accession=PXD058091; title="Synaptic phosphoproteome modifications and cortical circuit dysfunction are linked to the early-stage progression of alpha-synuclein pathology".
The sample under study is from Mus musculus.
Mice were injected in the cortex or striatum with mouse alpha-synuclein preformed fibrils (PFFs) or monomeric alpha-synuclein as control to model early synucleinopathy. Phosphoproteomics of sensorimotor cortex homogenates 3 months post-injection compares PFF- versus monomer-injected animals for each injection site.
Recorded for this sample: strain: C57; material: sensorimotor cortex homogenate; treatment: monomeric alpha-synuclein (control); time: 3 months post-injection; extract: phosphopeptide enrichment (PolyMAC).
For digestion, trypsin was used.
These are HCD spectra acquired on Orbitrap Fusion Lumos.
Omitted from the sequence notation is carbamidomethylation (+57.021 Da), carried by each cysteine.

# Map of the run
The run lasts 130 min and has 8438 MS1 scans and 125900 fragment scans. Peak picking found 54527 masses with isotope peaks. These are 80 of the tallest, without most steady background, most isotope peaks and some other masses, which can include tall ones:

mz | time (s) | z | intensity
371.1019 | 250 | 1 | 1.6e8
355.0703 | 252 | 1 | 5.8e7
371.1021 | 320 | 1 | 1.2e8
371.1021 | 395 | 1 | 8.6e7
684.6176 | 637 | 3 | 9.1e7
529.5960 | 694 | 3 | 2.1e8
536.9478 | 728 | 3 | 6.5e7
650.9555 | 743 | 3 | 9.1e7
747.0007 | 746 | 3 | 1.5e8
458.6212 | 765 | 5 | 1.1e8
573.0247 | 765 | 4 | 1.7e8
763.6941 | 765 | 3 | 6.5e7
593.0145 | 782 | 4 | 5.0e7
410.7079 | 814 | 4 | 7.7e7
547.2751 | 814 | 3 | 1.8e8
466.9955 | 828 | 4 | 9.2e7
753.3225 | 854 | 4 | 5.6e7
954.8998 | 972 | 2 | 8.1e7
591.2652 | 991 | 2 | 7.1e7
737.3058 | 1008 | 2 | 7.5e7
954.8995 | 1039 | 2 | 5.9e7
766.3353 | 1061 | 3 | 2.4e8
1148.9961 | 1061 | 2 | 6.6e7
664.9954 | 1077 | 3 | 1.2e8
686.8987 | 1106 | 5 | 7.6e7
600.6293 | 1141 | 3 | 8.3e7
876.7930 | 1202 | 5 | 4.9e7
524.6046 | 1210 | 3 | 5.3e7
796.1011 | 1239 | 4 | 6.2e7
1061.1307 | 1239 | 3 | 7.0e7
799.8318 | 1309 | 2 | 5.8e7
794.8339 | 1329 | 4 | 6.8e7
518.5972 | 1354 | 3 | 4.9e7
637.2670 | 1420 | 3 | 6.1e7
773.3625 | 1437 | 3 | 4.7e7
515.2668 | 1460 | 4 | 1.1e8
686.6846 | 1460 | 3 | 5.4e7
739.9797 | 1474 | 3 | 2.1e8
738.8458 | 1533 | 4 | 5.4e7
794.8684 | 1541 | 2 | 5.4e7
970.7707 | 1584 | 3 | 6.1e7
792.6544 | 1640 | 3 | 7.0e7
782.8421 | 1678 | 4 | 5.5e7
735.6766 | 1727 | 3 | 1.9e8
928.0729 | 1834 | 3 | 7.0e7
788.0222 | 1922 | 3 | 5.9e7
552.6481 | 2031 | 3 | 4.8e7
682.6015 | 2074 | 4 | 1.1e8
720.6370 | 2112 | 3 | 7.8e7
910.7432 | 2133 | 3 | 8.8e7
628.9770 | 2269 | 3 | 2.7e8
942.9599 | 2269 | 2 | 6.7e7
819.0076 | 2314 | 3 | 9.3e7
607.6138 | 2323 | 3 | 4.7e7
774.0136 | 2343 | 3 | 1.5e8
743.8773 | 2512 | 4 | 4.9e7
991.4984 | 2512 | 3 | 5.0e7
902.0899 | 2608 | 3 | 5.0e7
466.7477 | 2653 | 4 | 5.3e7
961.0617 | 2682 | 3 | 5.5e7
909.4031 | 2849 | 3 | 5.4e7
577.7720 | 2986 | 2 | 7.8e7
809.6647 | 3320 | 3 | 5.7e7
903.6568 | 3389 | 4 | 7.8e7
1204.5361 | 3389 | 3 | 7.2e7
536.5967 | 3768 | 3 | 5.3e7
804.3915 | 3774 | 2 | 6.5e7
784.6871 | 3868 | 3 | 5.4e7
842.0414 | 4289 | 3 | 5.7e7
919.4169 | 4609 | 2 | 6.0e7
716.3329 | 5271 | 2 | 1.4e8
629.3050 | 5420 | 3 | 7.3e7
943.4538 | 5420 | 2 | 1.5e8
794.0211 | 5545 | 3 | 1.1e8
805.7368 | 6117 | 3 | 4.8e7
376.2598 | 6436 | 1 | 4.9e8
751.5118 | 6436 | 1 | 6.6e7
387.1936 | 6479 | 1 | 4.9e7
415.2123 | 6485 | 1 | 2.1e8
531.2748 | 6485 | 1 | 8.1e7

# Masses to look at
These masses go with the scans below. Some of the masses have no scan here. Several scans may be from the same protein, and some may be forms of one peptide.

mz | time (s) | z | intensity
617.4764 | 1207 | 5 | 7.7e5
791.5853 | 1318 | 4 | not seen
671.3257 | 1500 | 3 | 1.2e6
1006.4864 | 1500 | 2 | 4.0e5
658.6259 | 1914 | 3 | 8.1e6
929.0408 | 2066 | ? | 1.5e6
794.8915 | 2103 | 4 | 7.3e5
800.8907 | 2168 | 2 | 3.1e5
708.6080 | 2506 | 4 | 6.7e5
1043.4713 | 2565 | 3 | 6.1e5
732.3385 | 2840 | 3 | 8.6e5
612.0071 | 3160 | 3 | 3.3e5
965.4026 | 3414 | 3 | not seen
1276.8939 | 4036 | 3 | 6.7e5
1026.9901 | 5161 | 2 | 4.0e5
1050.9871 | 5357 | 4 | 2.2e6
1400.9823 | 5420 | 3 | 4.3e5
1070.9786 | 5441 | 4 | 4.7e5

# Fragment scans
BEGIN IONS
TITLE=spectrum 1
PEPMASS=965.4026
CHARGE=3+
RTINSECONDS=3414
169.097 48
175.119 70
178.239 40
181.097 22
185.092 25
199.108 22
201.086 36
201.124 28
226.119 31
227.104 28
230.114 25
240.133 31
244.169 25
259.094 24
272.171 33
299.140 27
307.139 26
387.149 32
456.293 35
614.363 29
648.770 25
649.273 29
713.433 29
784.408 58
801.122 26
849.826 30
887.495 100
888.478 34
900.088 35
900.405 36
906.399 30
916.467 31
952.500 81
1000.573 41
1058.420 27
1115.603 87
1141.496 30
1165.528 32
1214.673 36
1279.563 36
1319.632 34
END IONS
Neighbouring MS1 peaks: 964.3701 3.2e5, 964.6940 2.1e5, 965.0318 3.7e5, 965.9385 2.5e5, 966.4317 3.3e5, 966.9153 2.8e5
Possible peptides:
- T[Phospho]EAMTRDSS[Phospho]DEHCVDISSVGTPLAR [very weak]
- T[Phospho]EAMTRDS[Phospho]SDEHCVDISSVGTPLAR [very weak]
- T[Phospho]EAMT[Phospho]RDSSDEHCVDISSVGTPLAR [very weak]
From: Voltage-dependent R-type calcium channel subunit alpha-1E (Cacna1e, Q61290), if the peptide is right
Labelled peaks, assuming the first:
175.119 y1
456.293 y4
614.363 y6
713.433 y7
887.495 y9
1000.573 y10
1115.603 y11
1214.673 y12

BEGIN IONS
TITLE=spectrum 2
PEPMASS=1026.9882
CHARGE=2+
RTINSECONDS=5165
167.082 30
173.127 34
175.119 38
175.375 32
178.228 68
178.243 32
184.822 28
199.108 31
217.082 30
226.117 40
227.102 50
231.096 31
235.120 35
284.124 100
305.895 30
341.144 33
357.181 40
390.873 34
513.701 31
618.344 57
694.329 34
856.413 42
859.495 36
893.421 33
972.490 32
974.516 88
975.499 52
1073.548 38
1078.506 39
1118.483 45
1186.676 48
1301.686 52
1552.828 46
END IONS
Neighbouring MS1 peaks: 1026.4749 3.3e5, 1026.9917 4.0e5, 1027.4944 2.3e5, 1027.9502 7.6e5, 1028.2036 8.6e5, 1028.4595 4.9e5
Possible peptides:
- GPETS[Phospho]SLDLVDIQTQLEK [weak]
- GPET[Phospho]SSLDLVDIQTQLEK [very weak]
- GPETSS[Phospho]LDLVDIQTQLEK [very weak]
From: PEX5-related protein (Pex5l, D3YYH0)
Labelled peaks, assuming the first:
284.124 b3
618.344 y5
859.495 y7
974.516 y8
1186.676 y10
1301.686 y11

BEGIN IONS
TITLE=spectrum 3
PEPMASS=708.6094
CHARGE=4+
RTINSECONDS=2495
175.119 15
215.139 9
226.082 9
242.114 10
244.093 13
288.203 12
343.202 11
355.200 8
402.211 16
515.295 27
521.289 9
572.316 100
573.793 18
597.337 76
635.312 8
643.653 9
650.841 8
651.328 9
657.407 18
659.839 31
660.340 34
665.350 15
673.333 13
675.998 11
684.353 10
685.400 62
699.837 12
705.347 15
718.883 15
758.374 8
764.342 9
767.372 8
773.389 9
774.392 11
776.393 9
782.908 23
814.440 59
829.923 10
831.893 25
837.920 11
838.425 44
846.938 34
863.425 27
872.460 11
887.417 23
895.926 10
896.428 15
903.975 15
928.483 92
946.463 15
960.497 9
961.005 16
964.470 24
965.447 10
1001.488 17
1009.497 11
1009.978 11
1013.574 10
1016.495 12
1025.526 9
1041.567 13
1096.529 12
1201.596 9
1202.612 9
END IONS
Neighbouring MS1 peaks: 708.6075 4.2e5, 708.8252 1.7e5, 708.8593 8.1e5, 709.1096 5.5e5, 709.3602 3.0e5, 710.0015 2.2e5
Possible peptides:
- MDERIKPETM[Oxidation]TDILTVQLNSPDIR [weak]
- M[Oxidation]DERIKPETMTDILTVQLNSPDIR [very weak]
From: Sperm flagellar 2 (Spef2, A0A140LIV1), if the peptide is right
Labelled peaks, assuming the first:
175.119 y1
288.203 y2
521.289 y9 2+
673.333 b17 3+
773.389 b6
814.440 y7
887.417 b15-NH3 2+
895.926 b15 2+
896.428 b15 2+ M+1
1009.497 b17 2+
1041.567 y9

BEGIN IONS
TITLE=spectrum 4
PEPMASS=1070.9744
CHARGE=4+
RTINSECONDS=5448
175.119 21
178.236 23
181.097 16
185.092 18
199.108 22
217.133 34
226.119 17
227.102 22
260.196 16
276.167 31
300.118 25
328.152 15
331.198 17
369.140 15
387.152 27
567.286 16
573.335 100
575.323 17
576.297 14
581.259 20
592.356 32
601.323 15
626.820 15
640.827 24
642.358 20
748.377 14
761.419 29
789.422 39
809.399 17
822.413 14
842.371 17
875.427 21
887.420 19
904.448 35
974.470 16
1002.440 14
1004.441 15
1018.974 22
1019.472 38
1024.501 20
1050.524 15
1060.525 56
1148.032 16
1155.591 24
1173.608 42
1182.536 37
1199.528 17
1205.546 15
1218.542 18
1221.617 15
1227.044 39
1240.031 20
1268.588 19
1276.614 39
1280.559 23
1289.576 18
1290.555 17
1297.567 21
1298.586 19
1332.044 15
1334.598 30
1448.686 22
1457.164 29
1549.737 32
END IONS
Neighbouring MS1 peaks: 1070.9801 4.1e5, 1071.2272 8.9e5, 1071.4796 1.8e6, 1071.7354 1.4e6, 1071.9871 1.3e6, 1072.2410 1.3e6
Possible peptides:
- VKEFGISPSDIPFSQGGGSRPDLS[Phospho]PSYDYDDFS[Phospho]PSITR [weak]
- VKEFGISPSDIPFS[Phospho]QGGGSRPDLSPSYDYDDFS[Phospho]PSITR [very weak]
- VKEFGISPSDIPFSQGGGS[Phospho]RPDLSPSYDYDDFS[Phospho]PSITR [very weak]
- VKEFGISPSDIPFSQGGGSRPDLSPS[Phospho]YDYDDFS[Phospho]PSITR [very weak]
From: Isoform 1 of Kinesin-like protein KIF2A (Kif2a, P28740-1)
Labelled peaks, assuming the first:
175.119 y1
276.167 y2
300.118 int(PSD)
387.152 int(SPSD)
573.335 y5
626.820 b12-H2O 2+
642.358 y6-H3PO4
761.419 b7
789.422 y7-H3PO4
887.420 y7
904.448 y8-H3PO4
1002.440 y8
1019.472 y9-H3PO4
1060.525 b10
1155.591 b11-H2O
1173.608 b11
1182.536 y10-H3PO4
1297.567 y11-H3PO4

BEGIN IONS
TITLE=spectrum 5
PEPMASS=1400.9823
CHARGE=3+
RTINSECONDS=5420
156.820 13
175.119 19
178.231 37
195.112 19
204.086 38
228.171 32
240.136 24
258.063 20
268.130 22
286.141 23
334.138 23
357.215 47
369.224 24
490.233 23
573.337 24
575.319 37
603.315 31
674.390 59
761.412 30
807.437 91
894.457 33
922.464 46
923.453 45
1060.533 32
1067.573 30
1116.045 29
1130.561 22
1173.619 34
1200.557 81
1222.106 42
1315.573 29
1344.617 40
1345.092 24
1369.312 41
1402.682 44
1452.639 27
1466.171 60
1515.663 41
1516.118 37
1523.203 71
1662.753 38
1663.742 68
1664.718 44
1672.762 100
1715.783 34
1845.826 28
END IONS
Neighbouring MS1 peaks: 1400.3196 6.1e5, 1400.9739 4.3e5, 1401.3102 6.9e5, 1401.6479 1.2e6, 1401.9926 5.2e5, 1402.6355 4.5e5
Possible peptides:
- VKEFGISPSDIPFSQGGGSRPDLS[Phospho]PSYDYDDFSPSITR [weak]
- VKEFGISPSDIPFS[Phospho]QGGGSRPDLSPSYDYDDFSPSITR [very weak]
- VKEFGISPSDIPFSQGGGS[Phospho]RPDLSPSYDYDDFSPSITR [very weak]
From: Isoform 1 of Kinesin-like protein KIF2A (Kif2a, P28740-1)
Labelled peaks, assuming the first:
175.119 y1
228.171 b2
334.138 int(EFG)
357.215 b3
573.337 y5
674.390 b6
807.437 y7
922.464 y8
1060.533 b10
1173.619 b11
1200.557 y10
1315.573 y11

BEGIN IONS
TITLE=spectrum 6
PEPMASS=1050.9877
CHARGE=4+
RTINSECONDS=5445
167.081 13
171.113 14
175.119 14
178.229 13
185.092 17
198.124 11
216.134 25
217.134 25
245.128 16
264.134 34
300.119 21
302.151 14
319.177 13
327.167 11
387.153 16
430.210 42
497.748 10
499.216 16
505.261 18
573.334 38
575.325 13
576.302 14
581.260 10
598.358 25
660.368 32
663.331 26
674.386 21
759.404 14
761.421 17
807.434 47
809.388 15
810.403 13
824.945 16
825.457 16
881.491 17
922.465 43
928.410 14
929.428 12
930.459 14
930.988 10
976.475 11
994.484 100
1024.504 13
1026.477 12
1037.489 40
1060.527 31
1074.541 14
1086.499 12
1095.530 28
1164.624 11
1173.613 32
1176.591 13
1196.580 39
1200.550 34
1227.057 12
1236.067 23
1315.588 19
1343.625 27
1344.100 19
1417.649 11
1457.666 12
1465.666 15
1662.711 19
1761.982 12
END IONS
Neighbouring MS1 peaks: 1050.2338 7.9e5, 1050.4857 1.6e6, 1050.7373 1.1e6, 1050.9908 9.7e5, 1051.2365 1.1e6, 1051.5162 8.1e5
Possible peptides:
- VKEFGISPSDIPFSQGGGSRPDLS[Phospho]PSYDYDDFSPSITR [moderate]
- VKEFGISPSDIPFSQGGGS[Phospho]RPDLSPSYDYDDFSPSITR [very weak]
From: Isoform 1 of Kinesin-like protein KIF2A (Kif2a, P28740-1), if the peptide is right
Labelled peaks, assuming the first:
175.119 y1
300.119 int(PSD)
387.153 int(SPSD)
573.334 y5
660.368 y6
674.386 b6
761.421 b7
807.434 y7
922.465 y8
1037.489 y9
1060.527 b10
1173.613 b11
1200.550 y10
1236.067 y23-H3PO4 2+
1315.588 y11
1465.666 y27-H3PO4 2+
1662.711 y14

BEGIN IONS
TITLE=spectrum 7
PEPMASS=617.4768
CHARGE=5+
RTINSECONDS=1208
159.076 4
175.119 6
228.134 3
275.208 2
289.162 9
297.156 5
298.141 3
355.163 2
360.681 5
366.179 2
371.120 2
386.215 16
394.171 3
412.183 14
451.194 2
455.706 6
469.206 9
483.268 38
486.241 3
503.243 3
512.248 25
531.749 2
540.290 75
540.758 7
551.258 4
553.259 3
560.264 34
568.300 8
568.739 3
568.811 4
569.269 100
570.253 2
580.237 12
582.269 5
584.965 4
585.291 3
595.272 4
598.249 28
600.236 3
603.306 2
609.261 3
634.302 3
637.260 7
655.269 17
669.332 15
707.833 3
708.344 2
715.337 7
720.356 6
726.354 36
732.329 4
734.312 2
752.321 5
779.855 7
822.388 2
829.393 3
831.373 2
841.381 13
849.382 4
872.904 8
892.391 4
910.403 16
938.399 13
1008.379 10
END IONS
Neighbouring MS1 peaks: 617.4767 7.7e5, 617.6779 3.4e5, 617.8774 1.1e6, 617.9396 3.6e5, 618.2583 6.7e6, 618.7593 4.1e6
Possible peptides:
- SAS[Phospho]QERSLDEGVSVEGEKEHEPHSSHR [weak]
- SASQERS[Phospho]LDEGVSVEGEKEHEPHSSHR [very weak]
- S[Phospho]ASQERSLDEGVSVEGEKEHEPHSSHR [very weak]
From: Voltage-dependent R-type calcium channel subunit alpha-1E (Cacna1e, Q61290)
Labelled peaks, assuming the first:
159.076 b2
175.119 y1
360.681 y6 2+
486.241 y4
553.259 y14 3+
582.269 y15 3+
634.302 y17 3+
715.337 y12 2+
720.356 y6
779.855 y13 2+
829.393 y14 2+
872.904 y15 2+

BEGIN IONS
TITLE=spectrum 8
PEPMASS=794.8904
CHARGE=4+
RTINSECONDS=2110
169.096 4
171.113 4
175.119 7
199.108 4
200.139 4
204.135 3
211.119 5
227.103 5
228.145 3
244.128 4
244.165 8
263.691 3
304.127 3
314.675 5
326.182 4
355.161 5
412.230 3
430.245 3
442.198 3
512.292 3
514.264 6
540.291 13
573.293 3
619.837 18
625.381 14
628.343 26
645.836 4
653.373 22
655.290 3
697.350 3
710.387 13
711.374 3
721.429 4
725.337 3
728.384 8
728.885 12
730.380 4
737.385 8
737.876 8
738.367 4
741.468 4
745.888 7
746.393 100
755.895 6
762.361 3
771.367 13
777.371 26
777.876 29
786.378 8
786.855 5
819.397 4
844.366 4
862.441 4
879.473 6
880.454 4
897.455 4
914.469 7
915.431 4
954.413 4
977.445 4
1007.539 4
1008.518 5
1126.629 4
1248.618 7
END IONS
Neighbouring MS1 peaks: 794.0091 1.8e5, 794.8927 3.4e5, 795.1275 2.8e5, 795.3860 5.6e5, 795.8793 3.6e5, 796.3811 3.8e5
Possible peptides:
- ARPSQLPEQSSSAQQNGSVSDIS[Phospho]PVQAAKK isolated at M+1 [very weak]
- ARPSQLPEQSSSAQQNGSVS[Phospho]DISPVQAAKK isolated at M+1 [very weak]
- ARPSQLPEQSSSAQQNGS[Phospho]VSDISPVQAAKK isolated at M+1 [very weak]
- ARPSQLPEQS[Phospho]SSAQQNGSVSDISPVQAAKK isolated at M+1 [very weak]
From: Isoform 1 of Kinesin-like protein KIF2A (Kif2a, P28740-1) (or a close relative), if the peptide is right
Labelled peaks, assuming the first:
211.119 b2-NH3
228.145 b2
412.230 b4
512.292 a5
540.291 b5
625.381 a6
653.373 b6
741.468 y7
862.441 b8-NH3
879.473 b8
1007.539 b9

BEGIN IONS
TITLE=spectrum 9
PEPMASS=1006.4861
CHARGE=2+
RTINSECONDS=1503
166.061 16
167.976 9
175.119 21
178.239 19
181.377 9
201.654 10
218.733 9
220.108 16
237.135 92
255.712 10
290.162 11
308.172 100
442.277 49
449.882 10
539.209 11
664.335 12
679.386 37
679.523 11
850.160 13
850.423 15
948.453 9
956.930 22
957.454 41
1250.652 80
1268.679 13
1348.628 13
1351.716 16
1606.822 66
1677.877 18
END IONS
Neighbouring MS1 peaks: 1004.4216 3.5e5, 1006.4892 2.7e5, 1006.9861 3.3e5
Possible peptides:
- VHAPSATPSTSAQPAS[Phospho]PVAR [strong]
From: SH2 domain-containing protein 3C (Sh2d3c, Q9QZS8)
Labelled peaks:
175.119 y1
237.135 b2
290.162 b3-H2O
308.172 b3
442.277 y4
664.335 b7
679.386 y7-H3PO4
1250.652 y13-H3PO4
1348.628 y13
1606.822 y17-H3PO4

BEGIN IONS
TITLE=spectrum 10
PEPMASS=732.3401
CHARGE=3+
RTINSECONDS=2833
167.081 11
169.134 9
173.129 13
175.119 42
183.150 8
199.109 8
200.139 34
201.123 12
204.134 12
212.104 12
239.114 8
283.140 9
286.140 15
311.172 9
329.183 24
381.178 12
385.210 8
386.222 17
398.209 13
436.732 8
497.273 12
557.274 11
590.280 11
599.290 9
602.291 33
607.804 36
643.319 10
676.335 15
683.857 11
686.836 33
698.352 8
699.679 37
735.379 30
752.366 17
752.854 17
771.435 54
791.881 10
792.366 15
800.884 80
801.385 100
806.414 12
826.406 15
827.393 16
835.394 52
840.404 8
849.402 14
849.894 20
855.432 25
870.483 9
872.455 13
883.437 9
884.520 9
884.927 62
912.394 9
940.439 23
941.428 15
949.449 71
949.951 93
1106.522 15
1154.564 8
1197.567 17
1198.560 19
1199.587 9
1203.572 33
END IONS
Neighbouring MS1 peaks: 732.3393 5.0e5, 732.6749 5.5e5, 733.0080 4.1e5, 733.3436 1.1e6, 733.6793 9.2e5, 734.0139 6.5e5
Possible peptides:
- AKEVS[Phospho]PMSAPNMPSIERDR [very strong]
From: Voltage-dependent R-type calcium channel subunit alpha-1E (Cacna1e, Q61290)
Labelled peaks:
173.129 int(SI-CO)
175.119 y1
200.139 b2
201.123 int(SI)
212.104 int(PN)
283.140 int(APN)
311.172 b3-H2O
329.183 b3
436.732 y7 2+
497.273 b5-H3PO4
557.274 y4-H2O
599.290 y10-NH3 2+
607.804 y10 2+
643.319 y11 2+
686.836 y12 2+
698.352 int(PSIERD)
699.679 p-H3PO4 3+
752.366 y13 2+
791.881 y14-H2O 2+
792.366 y14-NH3 2+
800.884 y14 2+
801.385 y14 2+ M+1
835.394 y15-H3PO4 2+
855.432 y7-NH3
872.455 y7
883.437 b9-H3PO4
884.927 y16-H3PO4 2+
949.449 y17-H3PO4 2+
949.951 y17-H3PO4 2+ M+1
1197.567 y10-NH3
1198.560 y10-NH3 M+1

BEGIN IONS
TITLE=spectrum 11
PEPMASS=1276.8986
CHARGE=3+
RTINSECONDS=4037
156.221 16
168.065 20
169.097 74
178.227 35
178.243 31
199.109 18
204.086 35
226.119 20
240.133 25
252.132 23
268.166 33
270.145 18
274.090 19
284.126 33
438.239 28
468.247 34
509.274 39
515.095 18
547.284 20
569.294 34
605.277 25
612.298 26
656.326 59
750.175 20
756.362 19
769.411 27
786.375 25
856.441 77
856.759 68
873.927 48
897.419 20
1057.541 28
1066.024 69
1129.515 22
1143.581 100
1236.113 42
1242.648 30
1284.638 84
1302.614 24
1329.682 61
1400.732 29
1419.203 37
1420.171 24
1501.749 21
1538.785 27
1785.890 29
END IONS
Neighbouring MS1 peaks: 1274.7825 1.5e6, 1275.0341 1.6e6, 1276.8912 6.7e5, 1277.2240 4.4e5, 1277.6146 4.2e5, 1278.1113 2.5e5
Possible peptides:
- SPVQEASSATDTDTNS[Phospho]QEDPADTASVSSLSLSTGYTK isolated at M+1 [very weak]
- SPVQEASSAT[Phospho]DTDTNSQEDPADTASVSSLSLSTGYTK isolated at M+1 [very weak]
- SPVQEASSATDT[Phospho]DTNSQEDPADTASVSSLSLSTGYTK isolated at M+1 [very weak]
- SPVQEASSATDTDT[Phospho]NSQEDPADTASVSSLSLSTGYTK isolated at M+1 [very weak]
From: Protein FAM91A1 (Fam91a1, Q3UVG3), if the peptide is right
Labelled peaks, assuming the first:
284.126 int(DPA)
468.247 y4
569.294 y5
612.298 b6
656.326 y6
769.411 y7
786.375 b8
856.441 y8
1143.581 y11
1242.648 y12
1329.682 y13
1400.732 y14
1501.749 y15

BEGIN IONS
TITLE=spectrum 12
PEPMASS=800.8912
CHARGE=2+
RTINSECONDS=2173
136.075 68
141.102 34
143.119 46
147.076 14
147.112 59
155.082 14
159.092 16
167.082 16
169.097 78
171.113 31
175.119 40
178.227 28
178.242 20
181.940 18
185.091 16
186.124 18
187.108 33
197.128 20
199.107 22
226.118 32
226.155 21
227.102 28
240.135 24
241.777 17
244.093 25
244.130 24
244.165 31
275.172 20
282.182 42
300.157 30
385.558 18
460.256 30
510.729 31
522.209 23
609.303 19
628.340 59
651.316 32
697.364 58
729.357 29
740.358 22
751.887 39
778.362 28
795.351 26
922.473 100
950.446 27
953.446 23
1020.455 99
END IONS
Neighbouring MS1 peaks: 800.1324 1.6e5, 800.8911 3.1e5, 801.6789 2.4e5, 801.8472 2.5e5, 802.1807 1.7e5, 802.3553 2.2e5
Possible peptides:
- AVEPALPQS[Phospho]PAGGAGAK [very strong]
From: Ribosome biogenesis protein SLX9 homolog (Slx9, P58468)
Labelled peaks:
141.102 int(PA-CO)
143.119 a2
147.112 y1
169.097 int(PA)
171.113 b2
199.107 int(EP-CO)
226.118 int(PQ)
227.102 int(EP)
275.172 y3
282.182 int(PAL)
300.157 b3
460.256 y6
510.729 y11 2+
628.340 y8
651.316 y14 2+
697.364 y9-H3PO4
795.351 y9
922.473 y11-H3PO4
1020.455 y11

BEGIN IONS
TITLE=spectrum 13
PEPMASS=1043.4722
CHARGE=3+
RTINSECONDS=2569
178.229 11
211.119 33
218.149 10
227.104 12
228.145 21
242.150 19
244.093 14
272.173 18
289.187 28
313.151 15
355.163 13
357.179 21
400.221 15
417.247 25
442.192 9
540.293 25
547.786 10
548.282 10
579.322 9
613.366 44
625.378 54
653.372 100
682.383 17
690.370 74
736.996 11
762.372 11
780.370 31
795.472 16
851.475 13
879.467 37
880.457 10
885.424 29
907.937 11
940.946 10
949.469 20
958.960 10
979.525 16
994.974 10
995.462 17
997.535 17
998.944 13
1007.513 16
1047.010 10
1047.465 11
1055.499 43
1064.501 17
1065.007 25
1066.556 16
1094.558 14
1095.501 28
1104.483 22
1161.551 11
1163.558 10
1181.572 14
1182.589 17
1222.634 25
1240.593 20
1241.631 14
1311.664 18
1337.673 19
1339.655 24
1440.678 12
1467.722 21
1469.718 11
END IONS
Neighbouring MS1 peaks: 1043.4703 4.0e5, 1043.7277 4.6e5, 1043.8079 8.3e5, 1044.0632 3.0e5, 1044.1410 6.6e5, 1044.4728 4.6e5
Possible peptides:
- ARPSQLPEQSSSAQQN[Deamidated]GS[Phospho]VSDIS[Phospho]PVQAAK [moderate]
- ARPSQLPEQSSSAQQNGS[Phospho]VSDIS[Phospho]PVQAAK isolated at M+1 [very weak]
From: Isoform 1 of Kinesin-like protein KIF2A (Kif2a, P28740-1) (or a close relative)
Labelled peaks, assuming the first:
211.119 b2-NH3
218.149 y2
227.104 int(PE)
228.145 b2
242.150 int(QL)
244.093 int(QN[Deamidated])
289.187 y3
313.151 int(PSQ)
355.163 int(PEQ)
400.221 y4-NH3
417.247 y4
442.192 int(PEQS)
540.293 b5
547.786 b10 2+
548.282 b10 2+ M+1
613.366 y6
625.378 a6
653.372 b6
682.383 y7-H3PO4
780.370 y7
795.472 y8-H3PO4
851.475 a8
879.467 b8
979.525 a9
997.535 y10-H3PO4
1007.513 b9
1066.556 a10
1094.558 b10
1095.501 y10
1163.558 b11-H2O
1181.572 b11
1311.664 a13
1339.655 b13
1467.722 b14

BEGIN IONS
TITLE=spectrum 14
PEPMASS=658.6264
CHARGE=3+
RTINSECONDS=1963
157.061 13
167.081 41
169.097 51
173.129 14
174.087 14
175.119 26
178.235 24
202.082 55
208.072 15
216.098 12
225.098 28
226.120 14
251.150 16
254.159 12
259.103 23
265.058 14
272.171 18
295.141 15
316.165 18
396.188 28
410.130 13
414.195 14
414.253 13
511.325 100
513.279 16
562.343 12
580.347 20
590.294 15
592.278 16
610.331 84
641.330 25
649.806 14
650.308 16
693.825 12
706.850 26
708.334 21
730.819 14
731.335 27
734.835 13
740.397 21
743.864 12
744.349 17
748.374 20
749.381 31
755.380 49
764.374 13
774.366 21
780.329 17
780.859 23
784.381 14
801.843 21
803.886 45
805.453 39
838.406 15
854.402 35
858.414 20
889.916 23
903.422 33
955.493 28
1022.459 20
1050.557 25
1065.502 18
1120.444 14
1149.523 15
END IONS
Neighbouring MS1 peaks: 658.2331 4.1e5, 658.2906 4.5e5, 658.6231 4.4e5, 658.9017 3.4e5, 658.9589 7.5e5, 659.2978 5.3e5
Possible peptides:
- NSGLGS[Phospho]PSHLCSSPPGPSR [weak]
- NSGLGSPSHLCSS[Phospho]PPGPSR [very weak]
- NSGLGSPS[Phospho]HLCSSPPGPSR [very weak]
- NSGLGSPSHLCS[Phospho]SPPGPSR [very weak]
From: RING finger protein unkempt homolog (Unk, Q8BL48)
Labelled peaks, assuming the first:
174.087 a2
175.119 y1
202.082 b2
259.103 b3
513.279 y5
610.331 y6
801.843 y15 2+

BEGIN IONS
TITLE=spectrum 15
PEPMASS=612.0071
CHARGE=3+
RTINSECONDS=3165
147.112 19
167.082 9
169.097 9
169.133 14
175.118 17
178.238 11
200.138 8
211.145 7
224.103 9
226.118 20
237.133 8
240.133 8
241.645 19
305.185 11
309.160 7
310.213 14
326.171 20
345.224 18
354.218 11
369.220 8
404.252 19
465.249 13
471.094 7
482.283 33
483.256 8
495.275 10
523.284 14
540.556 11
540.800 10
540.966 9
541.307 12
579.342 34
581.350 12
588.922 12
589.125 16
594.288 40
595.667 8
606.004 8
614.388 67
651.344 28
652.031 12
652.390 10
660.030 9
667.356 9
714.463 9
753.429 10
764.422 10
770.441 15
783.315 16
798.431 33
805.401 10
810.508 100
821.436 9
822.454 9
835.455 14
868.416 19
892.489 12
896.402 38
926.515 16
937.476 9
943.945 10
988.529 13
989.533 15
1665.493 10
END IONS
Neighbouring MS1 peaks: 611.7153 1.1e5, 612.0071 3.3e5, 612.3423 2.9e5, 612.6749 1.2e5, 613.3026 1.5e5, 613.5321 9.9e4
Possible peptides:
- LRS[Phospho]VSCLKPVPIVGTK [weak]
- LRSVS[Phospho]CLKPVPIVGTK [weak]
From: Saccharopine dehydrogenase-like oxidoreductase (Sccpdh, Q8R127)
Labelled peaks, assuming the first:
147.112 y1
305.185 y3
310.213 int(VPI)
404.252 y4
579.342 p-H3PO4 3+
606.004 p-H2O 3+
614.388 y6
783.315 b6
798.431 b7-H3PO4
810.508 y8
835.455 b15-H2O 2+
868.416 a7
896.402 b7
926.515 b8-H3PO4

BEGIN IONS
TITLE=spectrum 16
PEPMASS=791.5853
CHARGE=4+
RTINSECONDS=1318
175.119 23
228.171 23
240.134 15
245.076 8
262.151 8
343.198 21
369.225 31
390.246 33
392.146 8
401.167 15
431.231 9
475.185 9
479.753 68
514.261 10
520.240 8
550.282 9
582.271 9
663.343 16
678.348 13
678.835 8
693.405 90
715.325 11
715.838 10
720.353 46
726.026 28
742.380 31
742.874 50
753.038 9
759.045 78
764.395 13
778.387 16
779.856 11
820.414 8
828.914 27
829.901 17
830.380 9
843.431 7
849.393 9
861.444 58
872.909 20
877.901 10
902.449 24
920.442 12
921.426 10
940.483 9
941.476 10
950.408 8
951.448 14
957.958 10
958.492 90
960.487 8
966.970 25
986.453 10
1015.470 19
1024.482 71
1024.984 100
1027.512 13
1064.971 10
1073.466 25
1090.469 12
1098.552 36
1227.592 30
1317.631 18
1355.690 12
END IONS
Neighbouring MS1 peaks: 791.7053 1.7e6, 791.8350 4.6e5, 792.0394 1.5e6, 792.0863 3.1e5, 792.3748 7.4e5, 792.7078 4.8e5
Possible peptides:
- S[Phospho]AS[Phospho]QERSLDEGVSVEGEKEHEPHSSHR [weak]
- S[Phospho]ASQERS[Phospho]LDEGVSVEGEKEHEPHSSHR [very weak]
- SAS[Phospho]QERS[Phospho]LDEGVSVEGEKEHEPHSSHR [very weak]
From: Voltage-dependent R-type calcium channel subunit alpha-1E (Cacna1e, Q61290)
Labelled peaks, assuming the first:
175.119 y1
520.240 y13 3+
582.271 y15 3+
715.325 y12 2+
720.353 y6
779.856 y13 2+
849.393 y7
872.909 y15 2+
986.453 y8
1015.470 y18 2+

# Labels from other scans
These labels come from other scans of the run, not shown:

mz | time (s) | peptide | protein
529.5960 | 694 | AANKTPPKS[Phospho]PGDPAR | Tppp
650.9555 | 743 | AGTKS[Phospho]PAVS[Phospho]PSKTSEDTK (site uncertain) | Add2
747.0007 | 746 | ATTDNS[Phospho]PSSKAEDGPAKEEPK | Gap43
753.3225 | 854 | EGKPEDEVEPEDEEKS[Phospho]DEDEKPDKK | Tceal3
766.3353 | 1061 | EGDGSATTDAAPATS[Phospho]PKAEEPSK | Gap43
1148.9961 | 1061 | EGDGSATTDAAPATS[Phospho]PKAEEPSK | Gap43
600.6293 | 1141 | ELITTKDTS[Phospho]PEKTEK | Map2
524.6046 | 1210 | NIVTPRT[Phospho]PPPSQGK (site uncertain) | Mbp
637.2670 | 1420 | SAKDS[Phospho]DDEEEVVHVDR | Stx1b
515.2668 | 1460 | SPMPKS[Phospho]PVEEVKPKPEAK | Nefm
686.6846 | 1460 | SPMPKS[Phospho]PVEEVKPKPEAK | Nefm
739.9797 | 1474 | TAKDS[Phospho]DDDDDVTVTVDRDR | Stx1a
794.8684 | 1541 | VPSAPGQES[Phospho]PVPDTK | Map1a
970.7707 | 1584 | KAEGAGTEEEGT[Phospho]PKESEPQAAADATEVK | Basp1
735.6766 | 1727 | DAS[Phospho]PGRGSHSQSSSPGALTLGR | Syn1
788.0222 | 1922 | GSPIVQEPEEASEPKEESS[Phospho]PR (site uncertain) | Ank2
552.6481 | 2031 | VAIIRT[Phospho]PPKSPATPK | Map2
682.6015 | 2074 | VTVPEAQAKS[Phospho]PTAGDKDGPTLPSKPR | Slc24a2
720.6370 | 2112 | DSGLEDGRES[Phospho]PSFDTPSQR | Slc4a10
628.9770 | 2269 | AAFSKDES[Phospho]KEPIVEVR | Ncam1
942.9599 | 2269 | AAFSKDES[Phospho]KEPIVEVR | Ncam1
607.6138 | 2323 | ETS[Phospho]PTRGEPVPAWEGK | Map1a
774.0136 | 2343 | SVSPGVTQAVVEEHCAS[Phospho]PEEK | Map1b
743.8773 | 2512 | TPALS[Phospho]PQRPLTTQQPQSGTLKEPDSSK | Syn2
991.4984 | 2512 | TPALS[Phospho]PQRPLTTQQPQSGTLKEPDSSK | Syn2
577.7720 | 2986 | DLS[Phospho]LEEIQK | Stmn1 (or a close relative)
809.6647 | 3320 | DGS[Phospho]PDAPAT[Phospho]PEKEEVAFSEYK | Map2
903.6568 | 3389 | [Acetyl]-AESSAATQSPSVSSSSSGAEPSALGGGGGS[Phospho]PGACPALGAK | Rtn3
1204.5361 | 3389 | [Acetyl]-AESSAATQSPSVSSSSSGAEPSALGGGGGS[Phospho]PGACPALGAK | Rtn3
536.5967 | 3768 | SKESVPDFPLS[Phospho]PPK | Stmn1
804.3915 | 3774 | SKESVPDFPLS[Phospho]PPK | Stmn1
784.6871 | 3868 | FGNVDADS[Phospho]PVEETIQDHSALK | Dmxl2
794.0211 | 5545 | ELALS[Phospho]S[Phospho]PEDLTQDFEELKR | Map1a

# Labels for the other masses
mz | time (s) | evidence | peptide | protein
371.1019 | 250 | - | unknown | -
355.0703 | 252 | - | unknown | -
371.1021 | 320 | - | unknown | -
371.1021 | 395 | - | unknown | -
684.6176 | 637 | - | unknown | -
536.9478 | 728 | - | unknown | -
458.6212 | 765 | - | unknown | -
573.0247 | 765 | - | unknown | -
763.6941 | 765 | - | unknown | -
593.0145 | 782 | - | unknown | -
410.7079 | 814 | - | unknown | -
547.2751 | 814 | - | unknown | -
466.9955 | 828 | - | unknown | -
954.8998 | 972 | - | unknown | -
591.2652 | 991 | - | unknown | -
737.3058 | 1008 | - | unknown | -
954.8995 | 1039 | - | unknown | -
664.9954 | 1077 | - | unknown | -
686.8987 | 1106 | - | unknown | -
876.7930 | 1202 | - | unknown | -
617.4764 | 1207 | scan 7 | SAS[Phospho]QERSLDEGVSVEGEKEHEPHSSHR (site uncertain) | Cacna1e
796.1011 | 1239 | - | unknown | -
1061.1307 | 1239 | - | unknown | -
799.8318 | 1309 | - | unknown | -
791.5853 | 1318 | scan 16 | S[Phospho]AS[Phospho]QERSLDEGVSVEGEKEHEPHSSHR (site uncertain) | Cacna1e
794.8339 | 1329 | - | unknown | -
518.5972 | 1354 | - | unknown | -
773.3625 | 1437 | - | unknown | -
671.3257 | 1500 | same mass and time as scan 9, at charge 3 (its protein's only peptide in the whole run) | VHAPSATPSTSAQPAS[Phospho]PVAR | Sh2d3c (rests on one peptide)
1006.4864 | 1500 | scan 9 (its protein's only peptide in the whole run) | VHAPSATPSTSAQPAS[Phospho]PVAR | Sh2d3c (rests on one peptide)
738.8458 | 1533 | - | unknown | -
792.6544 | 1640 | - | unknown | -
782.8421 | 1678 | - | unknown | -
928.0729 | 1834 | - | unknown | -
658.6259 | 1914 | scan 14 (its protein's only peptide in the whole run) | NSGLGS[Phospho]PSHLCSSPPGPSR (site uncertain) | Unk (rests on one peptide)
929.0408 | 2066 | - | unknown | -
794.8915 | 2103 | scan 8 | ARPSQLPEQSSSAQQNGSVSDIS[Phospho]PVQAAKK isolated at M+1 (only a guess) | Kif2a (or a close relative), if the peptide is right
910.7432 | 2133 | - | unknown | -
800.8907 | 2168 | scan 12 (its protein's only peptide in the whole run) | AVEPALPQS[Phospho]PAGGAGAK | Slx9 (rests on one peptide)
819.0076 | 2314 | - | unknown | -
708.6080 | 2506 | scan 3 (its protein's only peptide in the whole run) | MDERIKPETM[Oxidation]TDILTVQLNSPDIR (uncertain) | Spef2, if the peptide is right (rests on one peptide)
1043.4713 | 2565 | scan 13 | ARPSQLPEQSSSAQQN[Deamidated]GS[Phospho]VSDIS[Phospho]PVQAAK (uncertain) | Kif2a (or a close relative)
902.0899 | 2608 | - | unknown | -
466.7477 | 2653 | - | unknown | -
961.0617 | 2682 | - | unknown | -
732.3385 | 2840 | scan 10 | AKEVS[Phospho]PMSAPNMPSIERDR | Cacna1e
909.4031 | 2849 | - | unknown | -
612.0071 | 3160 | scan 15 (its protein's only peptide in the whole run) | LRS[Phospho]VSCLKPVPIVGTK (site uncertain) | Sccpdh (rests on one peptide)
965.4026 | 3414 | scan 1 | T[Phospho]EAMTRDSS[Phospho]DEHCVDISSVGTPLAR (only a guess) | Cacna1e, if the peptide is right
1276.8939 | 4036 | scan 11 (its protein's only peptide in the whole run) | SPVQEASSATDTDTNS[Phospho]QEDPADTASVSSLSLSTGYTK isolated at M+1 (only a guess) | Fam91a1, if the peptide is right (rests on one peptide)
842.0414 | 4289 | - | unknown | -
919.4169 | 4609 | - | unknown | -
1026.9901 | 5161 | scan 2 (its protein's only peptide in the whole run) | GPETS[Phospho]SLDLVDIQTQLEK (site uncertain) | Pex5l (rests on one peptide)
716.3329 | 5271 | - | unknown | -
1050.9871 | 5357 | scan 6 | VKEFGISPSDIPFSQGGGSRPDLS[Phospho]PSYDYDDFSPSITR (uncertain) | Kif2a, if the peptide is right
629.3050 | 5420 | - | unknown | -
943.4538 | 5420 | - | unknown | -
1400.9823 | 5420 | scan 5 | VKEFGISPSDIPFSQGGGSRPDLS[Phospho]PSYDYDDFSPSITR (site uncertain) | Kif2a
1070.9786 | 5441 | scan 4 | VKEFGISPSDIPFSQGGGSRPDLS[Phospho]PSYDYDDFS[Phospho]PSITR (site uncertain) | Kif2a
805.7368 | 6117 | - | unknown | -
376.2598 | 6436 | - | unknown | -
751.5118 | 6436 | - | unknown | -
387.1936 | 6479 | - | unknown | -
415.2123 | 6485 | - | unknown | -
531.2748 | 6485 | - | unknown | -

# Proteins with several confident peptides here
- Scans 4, 5 and 13: 2 peptides of Isoform 1 of Kinesin-like protein KIF2A (Kif2a, P28740-1). These scans cover residues 90-118 and 522-559 of its 716 residues. 1 of the peptides could also come from a close relative. Scans 6 and 8 may belong here too.
- Scans 7, 10 and 16: 2 peptides of Voltage-dependent R-type calcium channel subunit alpha-1E (Cacna1e, Q61290). These scans cover residues 733-751 and 942-968 of its 2272 residues. Scan 1 may belong here too.